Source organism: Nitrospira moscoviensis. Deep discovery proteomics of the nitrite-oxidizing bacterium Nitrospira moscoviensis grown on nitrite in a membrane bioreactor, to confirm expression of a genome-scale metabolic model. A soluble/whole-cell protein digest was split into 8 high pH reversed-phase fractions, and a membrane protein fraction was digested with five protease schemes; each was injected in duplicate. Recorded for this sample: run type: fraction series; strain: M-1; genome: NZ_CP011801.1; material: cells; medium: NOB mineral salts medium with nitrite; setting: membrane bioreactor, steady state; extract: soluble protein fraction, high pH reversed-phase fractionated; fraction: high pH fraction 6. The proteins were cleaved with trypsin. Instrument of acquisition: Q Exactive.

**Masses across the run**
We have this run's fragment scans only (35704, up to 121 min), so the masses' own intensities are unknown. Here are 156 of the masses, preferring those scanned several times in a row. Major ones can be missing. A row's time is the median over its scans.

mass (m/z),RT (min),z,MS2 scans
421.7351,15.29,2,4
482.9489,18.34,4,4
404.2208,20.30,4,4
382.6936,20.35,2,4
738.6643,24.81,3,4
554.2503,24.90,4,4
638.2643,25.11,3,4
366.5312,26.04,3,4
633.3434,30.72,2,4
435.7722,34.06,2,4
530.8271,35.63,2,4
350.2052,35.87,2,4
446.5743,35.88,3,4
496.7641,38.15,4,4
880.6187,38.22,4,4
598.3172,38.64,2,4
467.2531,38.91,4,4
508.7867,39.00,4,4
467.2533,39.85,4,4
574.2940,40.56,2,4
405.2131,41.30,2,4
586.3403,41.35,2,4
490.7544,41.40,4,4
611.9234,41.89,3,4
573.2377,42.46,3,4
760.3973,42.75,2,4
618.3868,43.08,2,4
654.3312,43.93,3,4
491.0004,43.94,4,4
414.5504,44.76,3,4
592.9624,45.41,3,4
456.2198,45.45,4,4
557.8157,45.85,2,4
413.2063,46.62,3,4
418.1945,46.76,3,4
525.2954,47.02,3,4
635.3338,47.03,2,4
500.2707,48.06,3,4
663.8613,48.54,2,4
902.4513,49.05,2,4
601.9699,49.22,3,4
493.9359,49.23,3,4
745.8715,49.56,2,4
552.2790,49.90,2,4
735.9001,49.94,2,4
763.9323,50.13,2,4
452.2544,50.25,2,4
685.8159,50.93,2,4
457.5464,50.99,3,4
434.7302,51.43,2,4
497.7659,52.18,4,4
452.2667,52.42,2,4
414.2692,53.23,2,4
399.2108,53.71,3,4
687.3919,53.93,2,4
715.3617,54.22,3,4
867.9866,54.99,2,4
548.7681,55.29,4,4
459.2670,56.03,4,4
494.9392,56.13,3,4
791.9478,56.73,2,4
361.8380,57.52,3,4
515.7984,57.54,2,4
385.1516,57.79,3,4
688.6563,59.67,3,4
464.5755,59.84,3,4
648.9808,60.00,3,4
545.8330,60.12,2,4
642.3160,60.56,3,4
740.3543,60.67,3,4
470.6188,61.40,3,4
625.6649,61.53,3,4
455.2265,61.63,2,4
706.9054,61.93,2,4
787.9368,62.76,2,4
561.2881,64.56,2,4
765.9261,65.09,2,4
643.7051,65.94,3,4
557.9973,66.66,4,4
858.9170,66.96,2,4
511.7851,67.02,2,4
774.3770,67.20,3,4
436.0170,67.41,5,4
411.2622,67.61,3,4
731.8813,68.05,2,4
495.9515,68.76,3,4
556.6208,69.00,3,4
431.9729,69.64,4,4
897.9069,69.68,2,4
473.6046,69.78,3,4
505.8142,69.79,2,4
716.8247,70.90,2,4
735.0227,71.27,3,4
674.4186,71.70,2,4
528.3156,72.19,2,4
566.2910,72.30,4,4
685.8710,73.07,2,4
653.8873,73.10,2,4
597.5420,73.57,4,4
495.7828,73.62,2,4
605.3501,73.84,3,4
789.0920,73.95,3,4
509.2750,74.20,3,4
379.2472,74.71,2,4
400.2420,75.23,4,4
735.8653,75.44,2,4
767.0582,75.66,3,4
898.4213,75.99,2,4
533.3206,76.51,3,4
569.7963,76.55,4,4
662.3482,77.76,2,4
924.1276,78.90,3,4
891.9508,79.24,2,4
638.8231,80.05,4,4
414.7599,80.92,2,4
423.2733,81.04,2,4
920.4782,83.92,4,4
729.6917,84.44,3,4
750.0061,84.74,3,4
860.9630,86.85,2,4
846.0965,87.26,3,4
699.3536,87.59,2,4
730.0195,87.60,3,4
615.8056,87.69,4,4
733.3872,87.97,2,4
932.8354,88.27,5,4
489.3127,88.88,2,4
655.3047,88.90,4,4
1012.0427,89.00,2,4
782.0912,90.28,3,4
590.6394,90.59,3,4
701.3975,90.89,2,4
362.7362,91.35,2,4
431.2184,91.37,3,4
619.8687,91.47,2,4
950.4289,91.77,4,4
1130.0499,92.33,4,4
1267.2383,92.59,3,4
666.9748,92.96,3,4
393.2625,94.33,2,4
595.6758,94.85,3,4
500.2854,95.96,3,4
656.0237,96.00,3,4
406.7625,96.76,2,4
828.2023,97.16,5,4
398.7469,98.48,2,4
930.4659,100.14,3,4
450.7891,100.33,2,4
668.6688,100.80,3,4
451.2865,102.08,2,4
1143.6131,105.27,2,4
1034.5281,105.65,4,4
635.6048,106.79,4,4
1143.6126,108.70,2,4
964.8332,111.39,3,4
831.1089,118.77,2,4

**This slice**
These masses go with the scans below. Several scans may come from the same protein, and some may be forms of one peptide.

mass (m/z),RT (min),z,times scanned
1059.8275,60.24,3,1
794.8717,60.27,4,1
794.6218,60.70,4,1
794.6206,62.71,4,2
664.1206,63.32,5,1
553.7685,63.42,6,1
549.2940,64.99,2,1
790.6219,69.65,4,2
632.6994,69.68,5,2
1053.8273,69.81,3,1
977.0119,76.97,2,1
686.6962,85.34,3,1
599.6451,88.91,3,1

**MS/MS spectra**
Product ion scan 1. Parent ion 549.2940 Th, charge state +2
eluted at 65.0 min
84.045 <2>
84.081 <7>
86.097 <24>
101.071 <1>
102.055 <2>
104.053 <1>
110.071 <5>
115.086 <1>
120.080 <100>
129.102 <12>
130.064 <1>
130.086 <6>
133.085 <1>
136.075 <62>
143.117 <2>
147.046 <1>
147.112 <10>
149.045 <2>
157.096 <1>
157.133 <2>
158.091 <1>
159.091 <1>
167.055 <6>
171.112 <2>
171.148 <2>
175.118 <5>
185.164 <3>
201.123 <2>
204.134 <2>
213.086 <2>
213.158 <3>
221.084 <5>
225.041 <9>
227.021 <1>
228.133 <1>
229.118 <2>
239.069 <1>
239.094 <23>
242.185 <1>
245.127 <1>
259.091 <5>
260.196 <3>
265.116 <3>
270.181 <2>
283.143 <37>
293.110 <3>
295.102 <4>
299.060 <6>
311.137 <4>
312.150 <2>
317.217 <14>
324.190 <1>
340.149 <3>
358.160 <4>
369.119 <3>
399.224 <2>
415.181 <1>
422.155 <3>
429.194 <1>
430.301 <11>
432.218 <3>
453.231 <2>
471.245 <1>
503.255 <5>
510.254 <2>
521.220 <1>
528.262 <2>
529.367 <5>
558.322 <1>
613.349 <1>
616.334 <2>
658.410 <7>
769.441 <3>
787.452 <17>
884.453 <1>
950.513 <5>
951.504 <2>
Best hit: FYEEVLGLK 0.99
Protein: Putative Lactoylglutathione lyase (NITMOv2_0453, A0A0K2G7P0)
Interpreted peaks:
* 147.112 = y1+
* 260.196 = y2+
* 317.217 = y3+
* 430.301 = y4+
* 529.367 = y5+
* 658.410 = y6+
* 787.452 = y7+
* 950.513 = y8+
* 311.137 = b2+
* 129.102 = y1-H2O+
* 130.086 = y1-NH3+
* 242.185 = y2-H2O+
* 769.441 = y7-H2O+
* 283.143 = a2+
* 143.117 = int LG-CO
* 171.112 = int LG
* 185.164 = int VL-CO
* 201.123 = int EV-CO
* 213.158 = int VL
* 229.118 = int EV
* 259.091 = int EE
* 265.116 = int YE-CO
* 270.181 = int VLG
* 293.110 = int YE
* 340.149 = int EEV-H2O
* 358.160 = int EEV
* 399.224 = int EVLG
* 422.155 = int YEE
* 471.245 = int EEVL
* 521.220 = int YEEV
* 84.045 = Imm-E-H2O
* 84.081 = Imm-K-NH3
* 86.097 = Imm-L/I
* 102.055 = Imm-E
* 120.080 = Imm-F
* 136.075 = Imm-Y

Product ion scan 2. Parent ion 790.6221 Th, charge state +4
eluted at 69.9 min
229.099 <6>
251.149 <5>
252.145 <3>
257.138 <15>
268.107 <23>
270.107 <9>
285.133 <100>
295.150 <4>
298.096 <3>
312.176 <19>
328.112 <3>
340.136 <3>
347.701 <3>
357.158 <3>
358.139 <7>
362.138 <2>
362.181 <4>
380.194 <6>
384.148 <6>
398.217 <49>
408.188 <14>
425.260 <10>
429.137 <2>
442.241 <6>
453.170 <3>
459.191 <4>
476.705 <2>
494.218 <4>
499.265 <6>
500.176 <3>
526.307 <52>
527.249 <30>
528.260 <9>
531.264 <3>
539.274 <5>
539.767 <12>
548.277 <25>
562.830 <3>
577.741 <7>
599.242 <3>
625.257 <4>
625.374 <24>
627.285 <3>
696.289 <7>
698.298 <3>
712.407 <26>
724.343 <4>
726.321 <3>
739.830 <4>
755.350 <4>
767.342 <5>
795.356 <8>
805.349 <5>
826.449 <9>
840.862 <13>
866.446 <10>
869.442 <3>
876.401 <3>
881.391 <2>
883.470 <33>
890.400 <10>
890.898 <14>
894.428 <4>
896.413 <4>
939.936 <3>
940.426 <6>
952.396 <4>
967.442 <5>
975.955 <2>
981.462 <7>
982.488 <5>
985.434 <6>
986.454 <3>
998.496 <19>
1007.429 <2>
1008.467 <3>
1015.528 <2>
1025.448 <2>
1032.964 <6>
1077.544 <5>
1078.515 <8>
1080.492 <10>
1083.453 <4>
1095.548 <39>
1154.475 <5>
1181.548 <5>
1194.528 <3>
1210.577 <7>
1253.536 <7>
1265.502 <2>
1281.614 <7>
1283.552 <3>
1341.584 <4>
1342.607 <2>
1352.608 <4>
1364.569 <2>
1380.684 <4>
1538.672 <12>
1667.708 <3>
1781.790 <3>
Best hit: FHLEPMETPVC[Carbamidomethyl]HMAVVADPDGNSVTIHR 0.99
Protein: Putative Lactoylglutathione lyase (NITMOv2_0453, A0A0K2G7P0)
Interpreted peaks:
* 312.176 = y2+
* 425.260 = y3+
* 526.307 = y4+
* 625.374 = y5+
* 712.407 = y6+
* 826.449 = y7+
* 883.470 = y8+
* 442.241 = y8++
* 998.496 = y9+
* 1095.548 = y10+
* 548.277 = y10++
* 1210.577 = y11+
* 1281.614 = y12+
* 1380.684 = y13+
* 285.133 = b2+
* 398.217 = b3+
* 755.350 = b6+
* 985.434 = b8+
* 1341.584 = b11+
* 739.830 = b12++
* 805.349 = b13++
* 840.862 = b14++
* 890.400 = b15++
* 939.936 = b16++
* 1032.964 = b18++
* 295.150 = y2-NH3+
* 347.701 = y6-H2O++
* 866.446 = y8-NH3+
* 981.462 = y9-NH3+
* 1077.544 = y10-H2O+
* 1078.515 = y10-NH3+
* 539.274 = y10-H2O++
* 539.767 = y10-NH3++
* 881.391 = b15-H2O++
* 257.138 = a2+
* 229.099 = int PM
* 251.149 = int HL
* 270.107 = int PDG
* 298.096 = int C[Carbamidomethyl]H
* 328.112 = int DPD
* 357.158 = int PVC[Carbamidomethyl]
* 358.139 = int EPM
* 362.138 = int MET
* 362.181 = int HLE-H2O
* 380.194 = int HLE
* 384.148 = int PDGN
* 429.137 = int C[Carbamidomethyl]HM
* 459.191 = int PMET
* 494.218 = int PVC[Carbamidomethyl]H
* 625.257 = int PVC[Carbamidomethyl]HM
* 696.289 = int PVC[Carbamidomethyl]HMA
* 890.898 = b15++ iso1

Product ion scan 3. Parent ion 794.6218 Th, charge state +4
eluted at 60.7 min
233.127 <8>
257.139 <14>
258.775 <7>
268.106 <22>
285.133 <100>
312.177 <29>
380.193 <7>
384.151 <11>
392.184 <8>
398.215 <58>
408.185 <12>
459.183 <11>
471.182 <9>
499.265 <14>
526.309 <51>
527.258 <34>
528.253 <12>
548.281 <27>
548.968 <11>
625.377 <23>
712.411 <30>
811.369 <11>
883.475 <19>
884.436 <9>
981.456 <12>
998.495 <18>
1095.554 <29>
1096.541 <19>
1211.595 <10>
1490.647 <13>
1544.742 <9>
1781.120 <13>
Best hit: FHLEPMETPVC[Carbamidomethyl]HM[Oxidation]AVVADPDGNSVTIHR 0.45; or FHLEPM[Oxidation]ETPVC[Carbamidomethyl]HMAVVADPDGNSVTIHR 0.45
The doubt is over which residue is modified.
Protein: Putative Lactoylglutathione lyase (NITMOv2_0453, A0A0K2G7P0)
Interpreted peaks (best match):
* 312.177 = y2+
* 526.309 = y4+
* 625.377 = y5+
* 712.411 = y6+
* 883.475 = y8+
* 998.495 = y9+
* 1095.554 = y10+
* 548.281 = y10++
* 285.133 = b2+
* 398.215 = b3+
* 527.258 = b4+
* 257.139 = a2+
* 499.265 = a4+
* 380.193 = int HLE
* 384.151 = int PDGN
* 471.182 = int PDGNS

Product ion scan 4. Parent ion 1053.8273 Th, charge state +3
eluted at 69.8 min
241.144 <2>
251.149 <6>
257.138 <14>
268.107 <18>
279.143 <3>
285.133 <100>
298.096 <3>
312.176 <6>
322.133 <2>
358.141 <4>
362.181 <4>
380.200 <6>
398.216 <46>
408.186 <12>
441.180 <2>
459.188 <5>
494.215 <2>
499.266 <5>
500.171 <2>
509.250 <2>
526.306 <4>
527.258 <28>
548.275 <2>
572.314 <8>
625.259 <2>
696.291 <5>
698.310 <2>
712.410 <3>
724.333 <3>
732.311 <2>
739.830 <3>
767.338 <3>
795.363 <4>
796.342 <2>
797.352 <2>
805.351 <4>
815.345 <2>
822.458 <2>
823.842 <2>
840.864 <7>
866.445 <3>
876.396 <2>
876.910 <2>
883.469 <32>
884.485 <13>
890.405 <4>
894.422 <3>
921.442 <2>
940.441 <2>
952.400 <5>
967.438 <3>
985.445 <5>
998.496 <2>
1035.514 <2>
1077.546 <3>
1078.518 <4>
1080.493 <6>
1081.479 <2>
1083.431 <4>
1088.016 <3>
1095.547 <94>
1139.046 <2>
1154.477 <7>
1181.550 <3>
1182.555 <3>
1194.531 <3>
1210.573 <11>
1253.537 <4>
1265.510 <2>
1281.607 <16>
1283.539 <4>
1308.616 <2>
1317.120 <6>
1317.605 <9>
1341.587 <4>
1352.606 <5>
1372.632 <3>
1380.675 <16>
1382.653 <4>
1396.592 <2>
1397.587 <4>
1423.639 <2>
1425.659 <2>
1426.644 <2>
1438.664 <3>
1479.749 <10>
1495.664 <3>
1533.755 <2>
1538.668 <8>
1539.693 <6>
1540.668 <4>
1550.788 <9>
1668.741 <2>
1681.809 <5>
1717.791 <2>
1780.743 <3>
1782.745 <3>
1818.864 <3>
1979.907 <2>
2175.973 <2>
The same neutral mass as scan 2, in a different charge state and at about the same time. The peaks in common include that scan's y6+, y8+, y9+, y10+, y10++, y11+, y12+ and y13+.
Best hit: FHLEPMETPVC[Carbamidomethyl]HMAVVADPDGNSVTIHR 0.99
Protein: Putative Lactoylglutathione lyase (NITMOv2_0453, A0A0K2G7P0)
Interpreted peaks:
* 312.176 = y2+
* 526.306 = y4+
* 712.410 = y6+
* 883.469 = y8+
* 998.496 = y9+
* 1095.547 = y10+
* 548.275 = y10++
* 1210.573 = y11+
* 1281.607 = y12+
* 1380.675 = y13+
* 1479.749 = y14+
* 1550.788 = y15+
* 1681.809 = y16+
* 1818.864 = y17+
* 1088.016 = y20++
* 1317.120 = y24++
* 285.133 = b2+
* 398.216 = b3+
* 527.258 = b4+
* 985.445 = b8+
* 1181.550 = b10+
* 1341.587 = b11+
* 739.830 = b12++
* 805.351 = b13++
* 840.864 = b14++
* 890.405 = b15++
* 1081.479 = b19++
* 1317.605 = b24++
* 866.445 = y8-NH3+
* 1077.546 = y10-H2O+
* 1078.518 = y10-NH3+
* 1533.755 = y15-NH3+
* 1194.531 = y22-NH3++
* 1308.616 = y24-NH3++
* 1372.632 = y25-H2O++
* 380.200 = b3-H2O+
* 509.250 = b4-H2O+
* 967.438 = b8-H2O+
* 796.342 = b13-H2O++
* 257.138 = a2+
* 499.266 = a4+
* 251.149 = int HL
* 298.096 = int C[Carbamidomethyl]H
* 358.141 = int EPM
* 459.188 = int PMET
* 494.215 = int PVC[Carbamidomethyl]H
* 500.171 = int C[Carbamidomethyl]HMA
* 625.259 = int PVC[Carbamidomethyl]HM
* 696.291 = int PVC[Carbamidomethyl]HMA
* 1182.555 = b10+ iso1

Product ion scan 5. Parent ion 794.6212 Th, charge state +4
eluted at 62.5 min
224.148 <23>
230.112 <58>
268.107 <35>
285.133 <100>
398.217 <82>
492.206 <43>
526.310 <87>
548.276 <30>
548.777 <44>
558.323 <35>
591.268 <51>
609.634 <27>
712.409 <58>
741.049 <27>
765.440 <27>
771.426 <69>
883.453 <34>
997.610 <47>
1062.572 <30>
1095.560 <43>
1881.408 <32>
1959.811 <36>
Best hit: FHLEPMETPVC[Carbamidomethyl]HM[Oxidation]AVVADPDGNSVTIHR 0.30; or FHLEPM[Oxidation]ETPVC[Carbamidomethyl]HMAVVADPDGNSVTIHR 0.25; or something else 0.45
The doubt is over which residue is modified.
Protein: Putative Lactoylglutathione lyase (NITMOv2_0453, A0A0K2G7P0), if the peptide is right
Interpreted peaks (best match):
* 526.310 = y4+
* 712.409 = y6+
* 1095.560 = y10+
* 548.276 = y10++
* 285.133 = b2+
* 398.217 = b3+

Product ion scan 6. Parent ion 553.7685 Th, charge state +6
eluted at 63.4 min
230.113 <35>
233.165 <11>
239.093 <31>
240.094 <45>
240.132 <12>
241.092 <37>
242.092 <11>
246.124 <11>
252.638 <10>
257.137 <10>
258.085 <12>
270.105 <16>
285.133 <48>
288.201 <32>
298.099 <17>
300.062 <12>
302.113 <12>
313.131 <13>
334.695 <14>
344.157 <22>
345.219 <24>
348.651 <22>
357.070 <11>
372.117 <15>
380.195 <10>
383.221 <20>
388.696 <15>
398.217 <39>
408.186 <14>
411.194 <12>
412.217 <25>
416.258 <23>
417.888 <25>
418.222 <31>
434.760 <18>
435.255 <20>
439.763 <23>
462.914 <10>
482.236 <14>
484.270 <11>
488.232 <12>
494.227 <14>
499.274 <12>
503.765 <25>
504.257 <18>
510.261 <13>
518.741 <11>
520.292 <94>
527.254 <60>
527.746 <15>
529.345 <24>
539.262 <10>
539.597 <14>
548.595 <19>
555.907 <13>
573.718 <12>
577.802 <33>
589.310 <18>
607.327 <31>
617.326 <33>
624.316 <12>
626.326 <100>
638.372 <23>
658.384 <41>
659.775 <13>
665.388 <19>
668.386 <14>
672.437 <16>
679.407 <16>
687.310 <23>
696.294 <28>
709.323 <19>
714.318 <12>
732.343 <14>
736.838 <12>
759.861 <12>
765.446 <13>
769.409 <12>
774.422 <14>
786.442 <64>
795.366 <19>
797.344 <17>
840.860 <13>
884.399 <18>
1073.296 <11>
Best hit: FHLEPMETPVC[Carbamidomethyl]HMAVVADPDGNSVTIHRR selected as M+2 0.90
Protein: Putative Lactoylglutathione lyase (NITMOv2_0453, A0A0K2G7P0)
Interpreted peaks:
* 434.760 = y7++
* 520.292 = y9++
* 577.802 = y10++
* 626.326 = y11++
* 417.888 = y11+++
* 285.133 = b2+
* 398.217 = b3+
* 527.254 = b4+
* 624.316 = b5+
* 884.399 = b7+
* 840.860 = b14++
* 665.388 = y5-NH3+
* 617.326 = y11-H2O++
* 257.137 = a2+
* 270.105 = int PDG
* 696.294 = int PVC[Carbamidomethyl]HMA
* 418.222 = y11+++ iso1

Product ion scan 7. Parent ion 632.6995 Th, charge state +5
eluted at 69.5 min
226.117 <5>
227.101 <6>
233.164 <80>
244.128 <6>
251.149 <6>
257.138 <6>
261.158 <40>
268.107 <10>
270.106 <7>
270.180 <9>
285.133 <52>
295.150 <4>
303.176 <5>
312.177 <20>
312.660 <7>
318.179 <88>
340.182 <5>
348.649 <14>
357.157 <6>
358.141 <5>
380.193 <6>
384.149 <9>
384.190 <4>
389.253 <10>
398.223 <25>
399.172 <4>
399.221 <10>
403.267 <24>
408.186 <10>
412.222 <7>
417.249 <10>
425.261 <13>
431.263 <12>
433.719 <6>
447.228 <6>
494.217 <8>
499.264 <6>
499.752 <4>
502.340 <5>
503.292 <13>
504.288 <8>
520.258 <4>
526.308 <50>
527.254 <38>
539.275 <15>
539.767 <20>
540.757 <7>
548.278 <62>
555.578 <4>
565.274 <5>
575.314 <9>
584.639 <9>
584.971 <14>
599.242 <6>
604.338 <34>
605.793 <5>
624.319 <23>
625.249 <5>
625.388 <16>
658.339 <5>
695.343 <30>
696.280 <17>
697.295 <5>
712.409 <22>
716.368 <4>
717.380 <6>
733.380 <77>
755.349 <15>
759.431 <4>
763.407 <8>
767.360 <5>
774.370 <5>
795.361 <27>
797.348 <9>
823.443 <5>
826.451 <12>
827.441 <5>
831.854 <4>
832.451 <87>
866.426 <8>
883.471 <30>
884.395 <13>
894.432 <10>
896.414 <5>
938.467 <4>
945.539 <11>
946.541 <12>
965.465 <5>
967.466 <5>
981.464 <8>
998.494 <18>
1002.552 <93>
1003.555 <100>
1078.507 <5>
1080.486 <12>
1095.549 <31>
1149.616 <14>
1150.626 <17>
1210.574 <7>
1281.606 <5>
Same neutral mass as scan 4, in a different charge state and at about the same time. Shared peaks include that scan's y4+, y6+, y8+, y9+, y10+, y10++, y11+ and y12+.
Best hit: FHLEPMETPVC[Carbamidomethyl]HMAVVADPDGNSVTIHR 0.99
Protein: Putative Lactoylglutathione lyase (NITMOv2_0453, A0A0K2G7P0)
Interpreted peaks:
* 312.177 = y2+
* 425.261 = y3+
* 526.308 = y4+
* 712.409 = y6+
* 826.451 = y7+
* 883.471 = y8+
* 998.494 = y9+
* 499.752 = y9++
* 1095.549 = y10+
* 548.278 = y10++
* 1210.574 = y11+
* 605.793 = y11++
* 1281.606 = y12+
* 285.133 = b2+
* 527.254 = b4+
* 312.660 = b5++
* 755.349 = b6+
* 884.395 = b7+
* 295.150 = y2-NH3+
* 981.464 = y9-NH3+
* 539.275 = y10-H2O++
* 539.767 = y10-NH3++
* 831.854 = b14-H2O++
* 257.138 = a2+
* 499.264 = a4+
* 270.106 = int PDG
* 270.180 = int AVV
* 357.157 = int PVC[Carbamidomethyl]
* 358.141 = int EPM
* 380.193 = int HLE
* 384.149 = int PDGN
* 494.217 = int PVC[Carbamidomethyl]H
Likely co-fragmented peptide: IFGLVETSLQR (2+, m/z 631.86): b2+ 261.158, y2+ 303.176, b3+ 318.179, b4+ 431.263, y4+ 503.292, y5+ 604.338, y6+ 733.380, y7+ 832.451, y8+ 945.539, y9+ 1002.552, y10+ 1149.616

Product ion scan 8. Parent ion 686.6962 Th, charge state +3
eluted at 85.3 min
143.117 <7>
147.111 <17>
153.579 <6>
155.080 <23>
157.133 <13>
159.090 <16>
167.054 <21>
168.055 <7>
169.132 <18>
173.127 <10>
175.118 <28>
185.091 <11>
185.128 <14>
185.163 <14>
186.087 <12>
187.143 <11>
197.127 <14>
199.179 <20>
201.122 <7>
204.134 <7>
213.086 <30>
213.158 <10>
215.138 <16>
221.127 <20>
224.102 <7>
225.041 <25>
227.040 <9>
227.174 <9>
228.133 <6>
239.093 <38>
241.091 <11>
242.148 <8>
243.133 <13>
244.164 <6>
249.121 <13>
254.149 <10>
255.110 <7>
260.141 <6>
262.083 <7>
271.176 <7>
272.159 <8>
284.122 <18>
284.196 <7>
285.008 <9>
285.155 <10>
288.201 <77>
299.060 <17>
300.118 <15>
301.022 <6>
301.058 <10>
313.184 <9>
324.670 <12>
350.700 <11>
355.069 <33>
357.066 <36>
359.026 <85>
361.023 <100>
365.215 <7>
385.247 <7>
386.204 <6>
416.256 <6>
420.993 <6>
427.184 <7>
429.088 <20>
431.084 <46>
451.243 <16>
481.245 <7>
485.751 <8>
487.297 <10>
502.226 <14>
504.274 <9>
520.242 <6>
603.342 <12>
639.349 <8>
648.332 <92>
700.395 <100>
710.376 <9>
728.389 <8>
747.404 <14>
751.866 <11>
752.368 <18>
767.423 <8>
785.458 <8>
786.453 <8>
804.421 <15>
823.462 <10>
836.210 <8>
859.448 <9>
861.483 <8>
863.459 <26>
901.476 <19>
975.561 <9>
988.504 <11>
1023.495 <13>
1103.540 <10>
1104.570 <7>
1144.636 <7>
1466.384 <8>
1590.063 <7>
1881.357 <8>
Best hit: MKVIEIAFTC[Carbamidomethyl]YPVTDLR selected as M+2 0.90
Protein: Putative Lactoylglutathione lyase (NITMOv2_0453, A0A0K2G7P0)
Interpreted peaks:
* 175.118 = y1+
* 288.201 = y2+
* 504.274 = y4+
* 603.342 = y5+
* 700.395 = y6+
* 350.700 = y6++
* 863.459 = y7+
* 1023.495 = y8+
* 260.141 = b2+
* 785.458 = b7+
* 271.176 = y2-NH3+
* 386.204 = y3-NH3+
* 228.133 = b4-NH3++

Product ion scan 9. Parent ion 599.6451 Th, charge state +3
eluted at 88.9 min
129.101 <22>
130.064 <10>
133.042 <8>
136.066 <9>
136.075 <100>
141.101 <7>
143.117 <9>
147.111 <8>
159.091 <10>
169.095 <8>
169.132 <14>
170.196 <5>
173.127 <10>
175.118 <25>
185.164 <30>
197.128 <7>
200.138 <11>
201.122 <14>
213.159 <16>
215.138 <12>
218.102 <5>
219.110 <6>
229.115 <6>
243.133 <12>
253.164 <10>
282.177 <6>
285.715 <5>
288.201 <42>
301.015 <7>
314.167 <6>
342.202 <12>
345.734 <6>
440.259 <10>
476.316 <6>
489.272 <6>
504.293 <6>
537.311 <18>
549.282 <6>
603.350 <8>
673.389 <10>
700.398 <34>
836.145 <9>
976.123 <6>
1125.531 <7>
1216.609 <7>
Best hit: VIEIAFTC[Carbamidomethyl]YPVTDLR 0.99
Protein: Putative Lactoylglutathione lyase (NITMOv2_0453, A0A0K2G7P0)
Interpreted peaks:
* 175.118 = y1+
* 288.201 = y2+
* 603.350 = y5+
* 700.398 = y6+
* 213.159 = b2+
* 342.202 = b3+
* 673.389 = b6+
* 185.164 = a2+
* 169.132 = int PV-CO
* 173.127 = int VT-CO
* 197.128 = int PV
* 201.122 = int VT
* 215.138 = int IE-CO
* 219.110 = int AF
* 243.133 = int IE
* 314.167 = int EIA
* 133.042 = Imm-C(cam)
* 136.075 = Imm-Y

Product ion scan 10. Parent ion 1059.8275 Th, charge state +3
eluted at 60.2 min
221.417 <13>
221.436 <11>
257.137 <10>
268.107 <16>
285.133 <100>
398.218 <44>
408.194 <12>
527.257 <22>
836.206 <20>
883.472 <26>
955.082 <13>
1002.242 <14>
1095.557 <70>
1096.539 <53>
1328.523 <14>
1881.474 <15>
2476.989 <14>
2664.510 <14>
Best hit: FHLEPM[Oxidation]ETPVC[Carbamidomethyl]HMAVVADPDGNSVTIHR selected as M+2 0.30; or FHLEPMETPVC[Carbamidomethyl]HM[Oxidation]AVVADPDGNSVTIHR selected as M+2 0.30; or something else 0.40
The doubt is over which residue is modified.
Protein: Putative Lactoylglutathione lyase (NITMOv2_0453, A0A0K2G7P0), if the peptide is right
Interpreted peaks (best match):
* 883.472 = y8+
* 1095.557 = y10+
* 285.133 = b2+
* 398.218 = b3+
* 527.257 = b4+
* 257.137 = a2+

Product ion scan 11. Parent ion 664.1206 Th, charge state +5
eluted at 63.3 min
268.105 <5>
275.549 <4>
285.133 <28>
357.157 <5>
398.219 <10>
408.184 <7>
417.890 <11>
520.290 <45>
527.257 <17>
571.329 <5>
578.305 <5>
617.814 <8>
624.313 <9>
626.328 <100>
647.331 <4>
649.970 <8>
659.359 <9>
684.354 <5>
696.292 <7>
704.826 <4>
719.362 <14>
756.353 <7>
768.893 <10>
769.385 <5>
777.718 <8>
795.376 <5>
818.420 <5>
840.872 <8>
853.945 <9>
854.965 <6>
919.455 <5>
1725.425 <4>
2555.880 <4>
Best hit: FHLEPMETPVC[Carbamidomethyl]HMAVVADPDGNSVTIHRR selected as M+1 0.90
Protein: Putative Lactoylglutathione lyase (NITMOv2_0453, A0A0K2G7P0)
Interpreted peaks:
* 520.290 = y9++
* 626.328 = y11++
* 417.890 = y11+++
* 719.362 = y13++
* 768.893 = y14++
* 818.420 = y15++
* 853.945 = y16++
* 919.455 = y17++
* 777.718 = y21+++
* 285.133 = b2+
* 398.219 = b3+
* 527.257 = b4+
* 624.313 = b5+
* 840.872 = b14++
* 617.814 = y11-NH3++
* 357.157 = int PVC[Carbamidomethyl]
* 696.292 = int PVC[Carbamidomethyl]HMA

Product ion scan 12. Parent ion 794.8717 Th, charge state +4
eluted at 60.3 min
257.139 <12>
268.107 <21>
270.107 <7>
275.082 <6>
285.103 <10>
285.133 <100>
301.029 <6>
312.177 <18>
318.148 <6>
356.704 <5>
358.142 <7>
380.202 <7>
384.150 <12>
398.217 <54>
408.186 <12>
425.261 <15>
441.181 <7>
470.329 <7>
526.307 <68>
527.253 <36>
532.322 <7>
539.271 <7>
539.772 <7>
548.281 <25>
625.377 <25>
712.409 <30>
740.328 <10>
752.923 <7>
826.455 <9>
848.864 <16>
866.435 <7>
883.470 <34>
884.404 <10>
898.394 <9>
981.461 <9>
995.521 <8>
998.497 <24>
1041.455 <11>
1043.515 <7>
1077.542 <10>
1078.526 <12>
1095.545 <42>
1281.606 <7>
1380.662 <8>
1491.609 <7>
Best hit: FHLEPMETPVC[Carbamidomethyl]HM[Oxidation]AVVADPDGNSVTIHR selected as M+1 0.75; or FHLEPM[Oxidation]ETPVC[Carbamidomethyl]HMAVVADPDGNSVTIHR selected as M+1 0.20
The doubt is over which residue is modified.
Protein: Putative Lactoylglutathione lyase (NITMOv2_0453, A0A0K2G7P0)
Interpreted peaks (best match):
* 312.177 = y2+
* 425.261 = y3+
* 526.307 = y4+
* 625.377 = y5+
* 712.409 = y6+
* 356.704 = y6++
* 826.455 = y7+
* 883.470 = y8+
* 998.497 = y9+
* 1095.545 = y10+
* 548.281 = y10++
* 1281.606 = y12+
* 1380.662 = y13+
* 285.133 = b2+
* 398.217 = b3+
* 527.253 = b4+
* 884.404 = b7+
* 848.864 = b14++
* 898.394 = b15++
* 866.435 = y8-NH3+
* 981.461 = y9-NH3+
* 1077.542 = y10-H2O+
* 1078.526 = y10-NH3+
* 539.271 = y10-H2O++
* 539.772 = y10-NH3++
* 380.202 = b3-H2O+
* 257.139 = a2+
* 270.107 = int PDG
* 285.103 = int HM[Oxidation]
* 318.148 = int M[Oxidation]AV
* 358.142 = int EPM
* 384.150 = int PDGN

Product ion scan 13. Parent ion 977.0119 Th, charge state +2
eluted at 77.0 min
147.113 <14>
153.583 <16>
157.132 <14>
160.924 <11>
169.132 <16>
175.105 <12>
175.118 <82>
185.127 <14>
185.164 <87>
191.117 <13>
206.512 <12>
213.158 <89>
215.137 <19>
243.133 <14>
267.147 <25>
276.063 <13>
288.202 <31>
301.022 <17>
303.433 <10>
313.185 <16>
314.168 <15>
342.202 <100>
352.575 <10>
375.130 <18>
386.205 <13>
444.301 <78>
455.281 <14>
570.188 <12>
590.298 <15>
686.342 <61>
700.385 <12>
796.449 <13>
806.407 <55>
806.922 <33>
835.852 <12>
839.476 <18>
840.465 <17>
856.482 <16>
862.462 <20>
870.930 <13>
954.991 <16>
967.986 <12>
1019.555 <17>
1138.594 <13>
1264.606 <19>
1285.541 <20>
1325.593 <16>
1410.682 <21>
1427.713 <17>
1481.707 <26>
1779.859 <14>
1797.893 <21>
Against scan 9, this peptide measures about 156.10 Da heavier. The peaks in common include that scan's b2+, b3+ and y1+. Moved by the same mass: that scan's y2+ to 444.301 (y3+ here), y6+ to 856.482 (y7+ here).
Best hit: VIEIAFTC[Carbamidomethyl]YPVTDLRR 0.99
Protein: Putative Lactoylglutathione lyase (NITMOv2_0453, A0A0K2G7P0)
Interpreted peaks:
* 175.118 = y1+
* 444.301 = y3+
* 856.482 = y7+
* 1019.555 = y8+
* 590.298 = y9++
* 1427.713 = y11+
* 806.407 = y13++
* 870.930 = y14++
* 213.158 = b2+
* 342.202 = b3+
* 455.281 = b4+
* 839.476 = y7-NH3+
* 1410.682 = y11-NH3+
* 1481.707 = y12-NH3+
* 185.164 = a2+
* 967.986 = parent-H2O++
* 157.132 = int IA-CO
* 185.127 = int IA
* 215.137 = int IE-CO
* 243.133 = int IE
* 314.168 = int EIA

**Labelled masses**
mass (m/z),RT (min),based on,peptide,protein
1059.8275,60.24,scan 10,FHLEPM[Oxidation]ETPVC[Carbamidomethyl]HMAVVADPDGNSVTIHR selected as M+2 (only a guess),"Putative Lactoylglutathione lyase (A0A0K2G7P0), if the peptide is right"
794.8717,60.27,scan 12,FHLEPMETPVC[Carbamidomethyl]HM[Oxidation]AVVADPDGNSVTIHR selected as M+1 (site uncertain),Putative Lactoylglutathione lyase (A0A0K2G7P0)
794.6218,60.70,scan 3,FHLEPMETPVC[Carbamidomethyl]HM[Oxidation]AVVADPDGNSVTIHR (site uncertain),Putative Lactoylglutathione lyase (A0A0K2G7P0)
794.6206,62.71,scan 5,FHLEPMETPVC[Carbamidomethyl]HM[Oxidation]AVVADPDGNSVTIHR (only a guess),"Putative Lactoylglutathione lyase (A0A0K2G7P0), if the peptide is right"
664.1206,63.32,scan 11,FHLEPMETPVC[Carbamidomethyl]HMAVVADPDGNSVTIHRR selected as M+1,Putative Lactoylglutathione lyase (A0A0K2G7P0)
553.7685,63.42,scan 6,FHLEPMETPVC[Carbamidomethyl]HMAVVADPDGNSVTIHRR selected as M+2,Putative Lactoylglutathione lyase (A0A0K2G7P0)
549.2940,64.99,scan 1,FYEEVLGLK,Putative Lactoylglutathione lyase (A0A0K2G7P0)
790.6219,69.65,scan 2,FHLEPMETPVC[Carbamidomethyl]HMAVVADPDGNSVTIHR,Putative Lactoylglutathione lyase (A0A0K2G7P0)
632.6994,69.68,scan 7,FHLEPMETPVC[Carbamidomethyl]HMAVVADPDGNSVTIHR,Putative Lactoylglutathione lyase (A0A0K2G7P0)
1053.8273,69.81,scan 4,FHLEPMETPVC[Carbamidomethyl]HMAVVADPDGNSVTIHR,Putative Lactoylglutathione lyase (A0A0K2G7P0)
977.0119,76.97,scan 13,VIEIAFTC[Carbamidomethyl]YPVTDLRR,Putative Lactoylglutathione lyase (A0A0K2G7P0)
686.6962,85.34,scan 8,MKVIEIAFTC[Carbamidomethyl]YPVTDLR selected as M+2,Putative Lactoylglutathione lyase (A0A0K2G7P0)
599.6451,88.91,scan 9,VIEIAFTC[Carbamidomethyl]YPVTDLR,Putative Lactoylglutathione lyase (A0A0K2G7P0)

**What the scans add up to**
- Scans 1, 2, 3, 4, 6, 7, 8, 9, 11, 12 and 13: 6 peptides of Putative Lactoylglutathione lyase (NITMOv2_0453, A0A0K2G7P0). These scans cover residues 1-18, 22-30 and 91-119 of its 122 residues. Scans 5 and 10 may belong here too.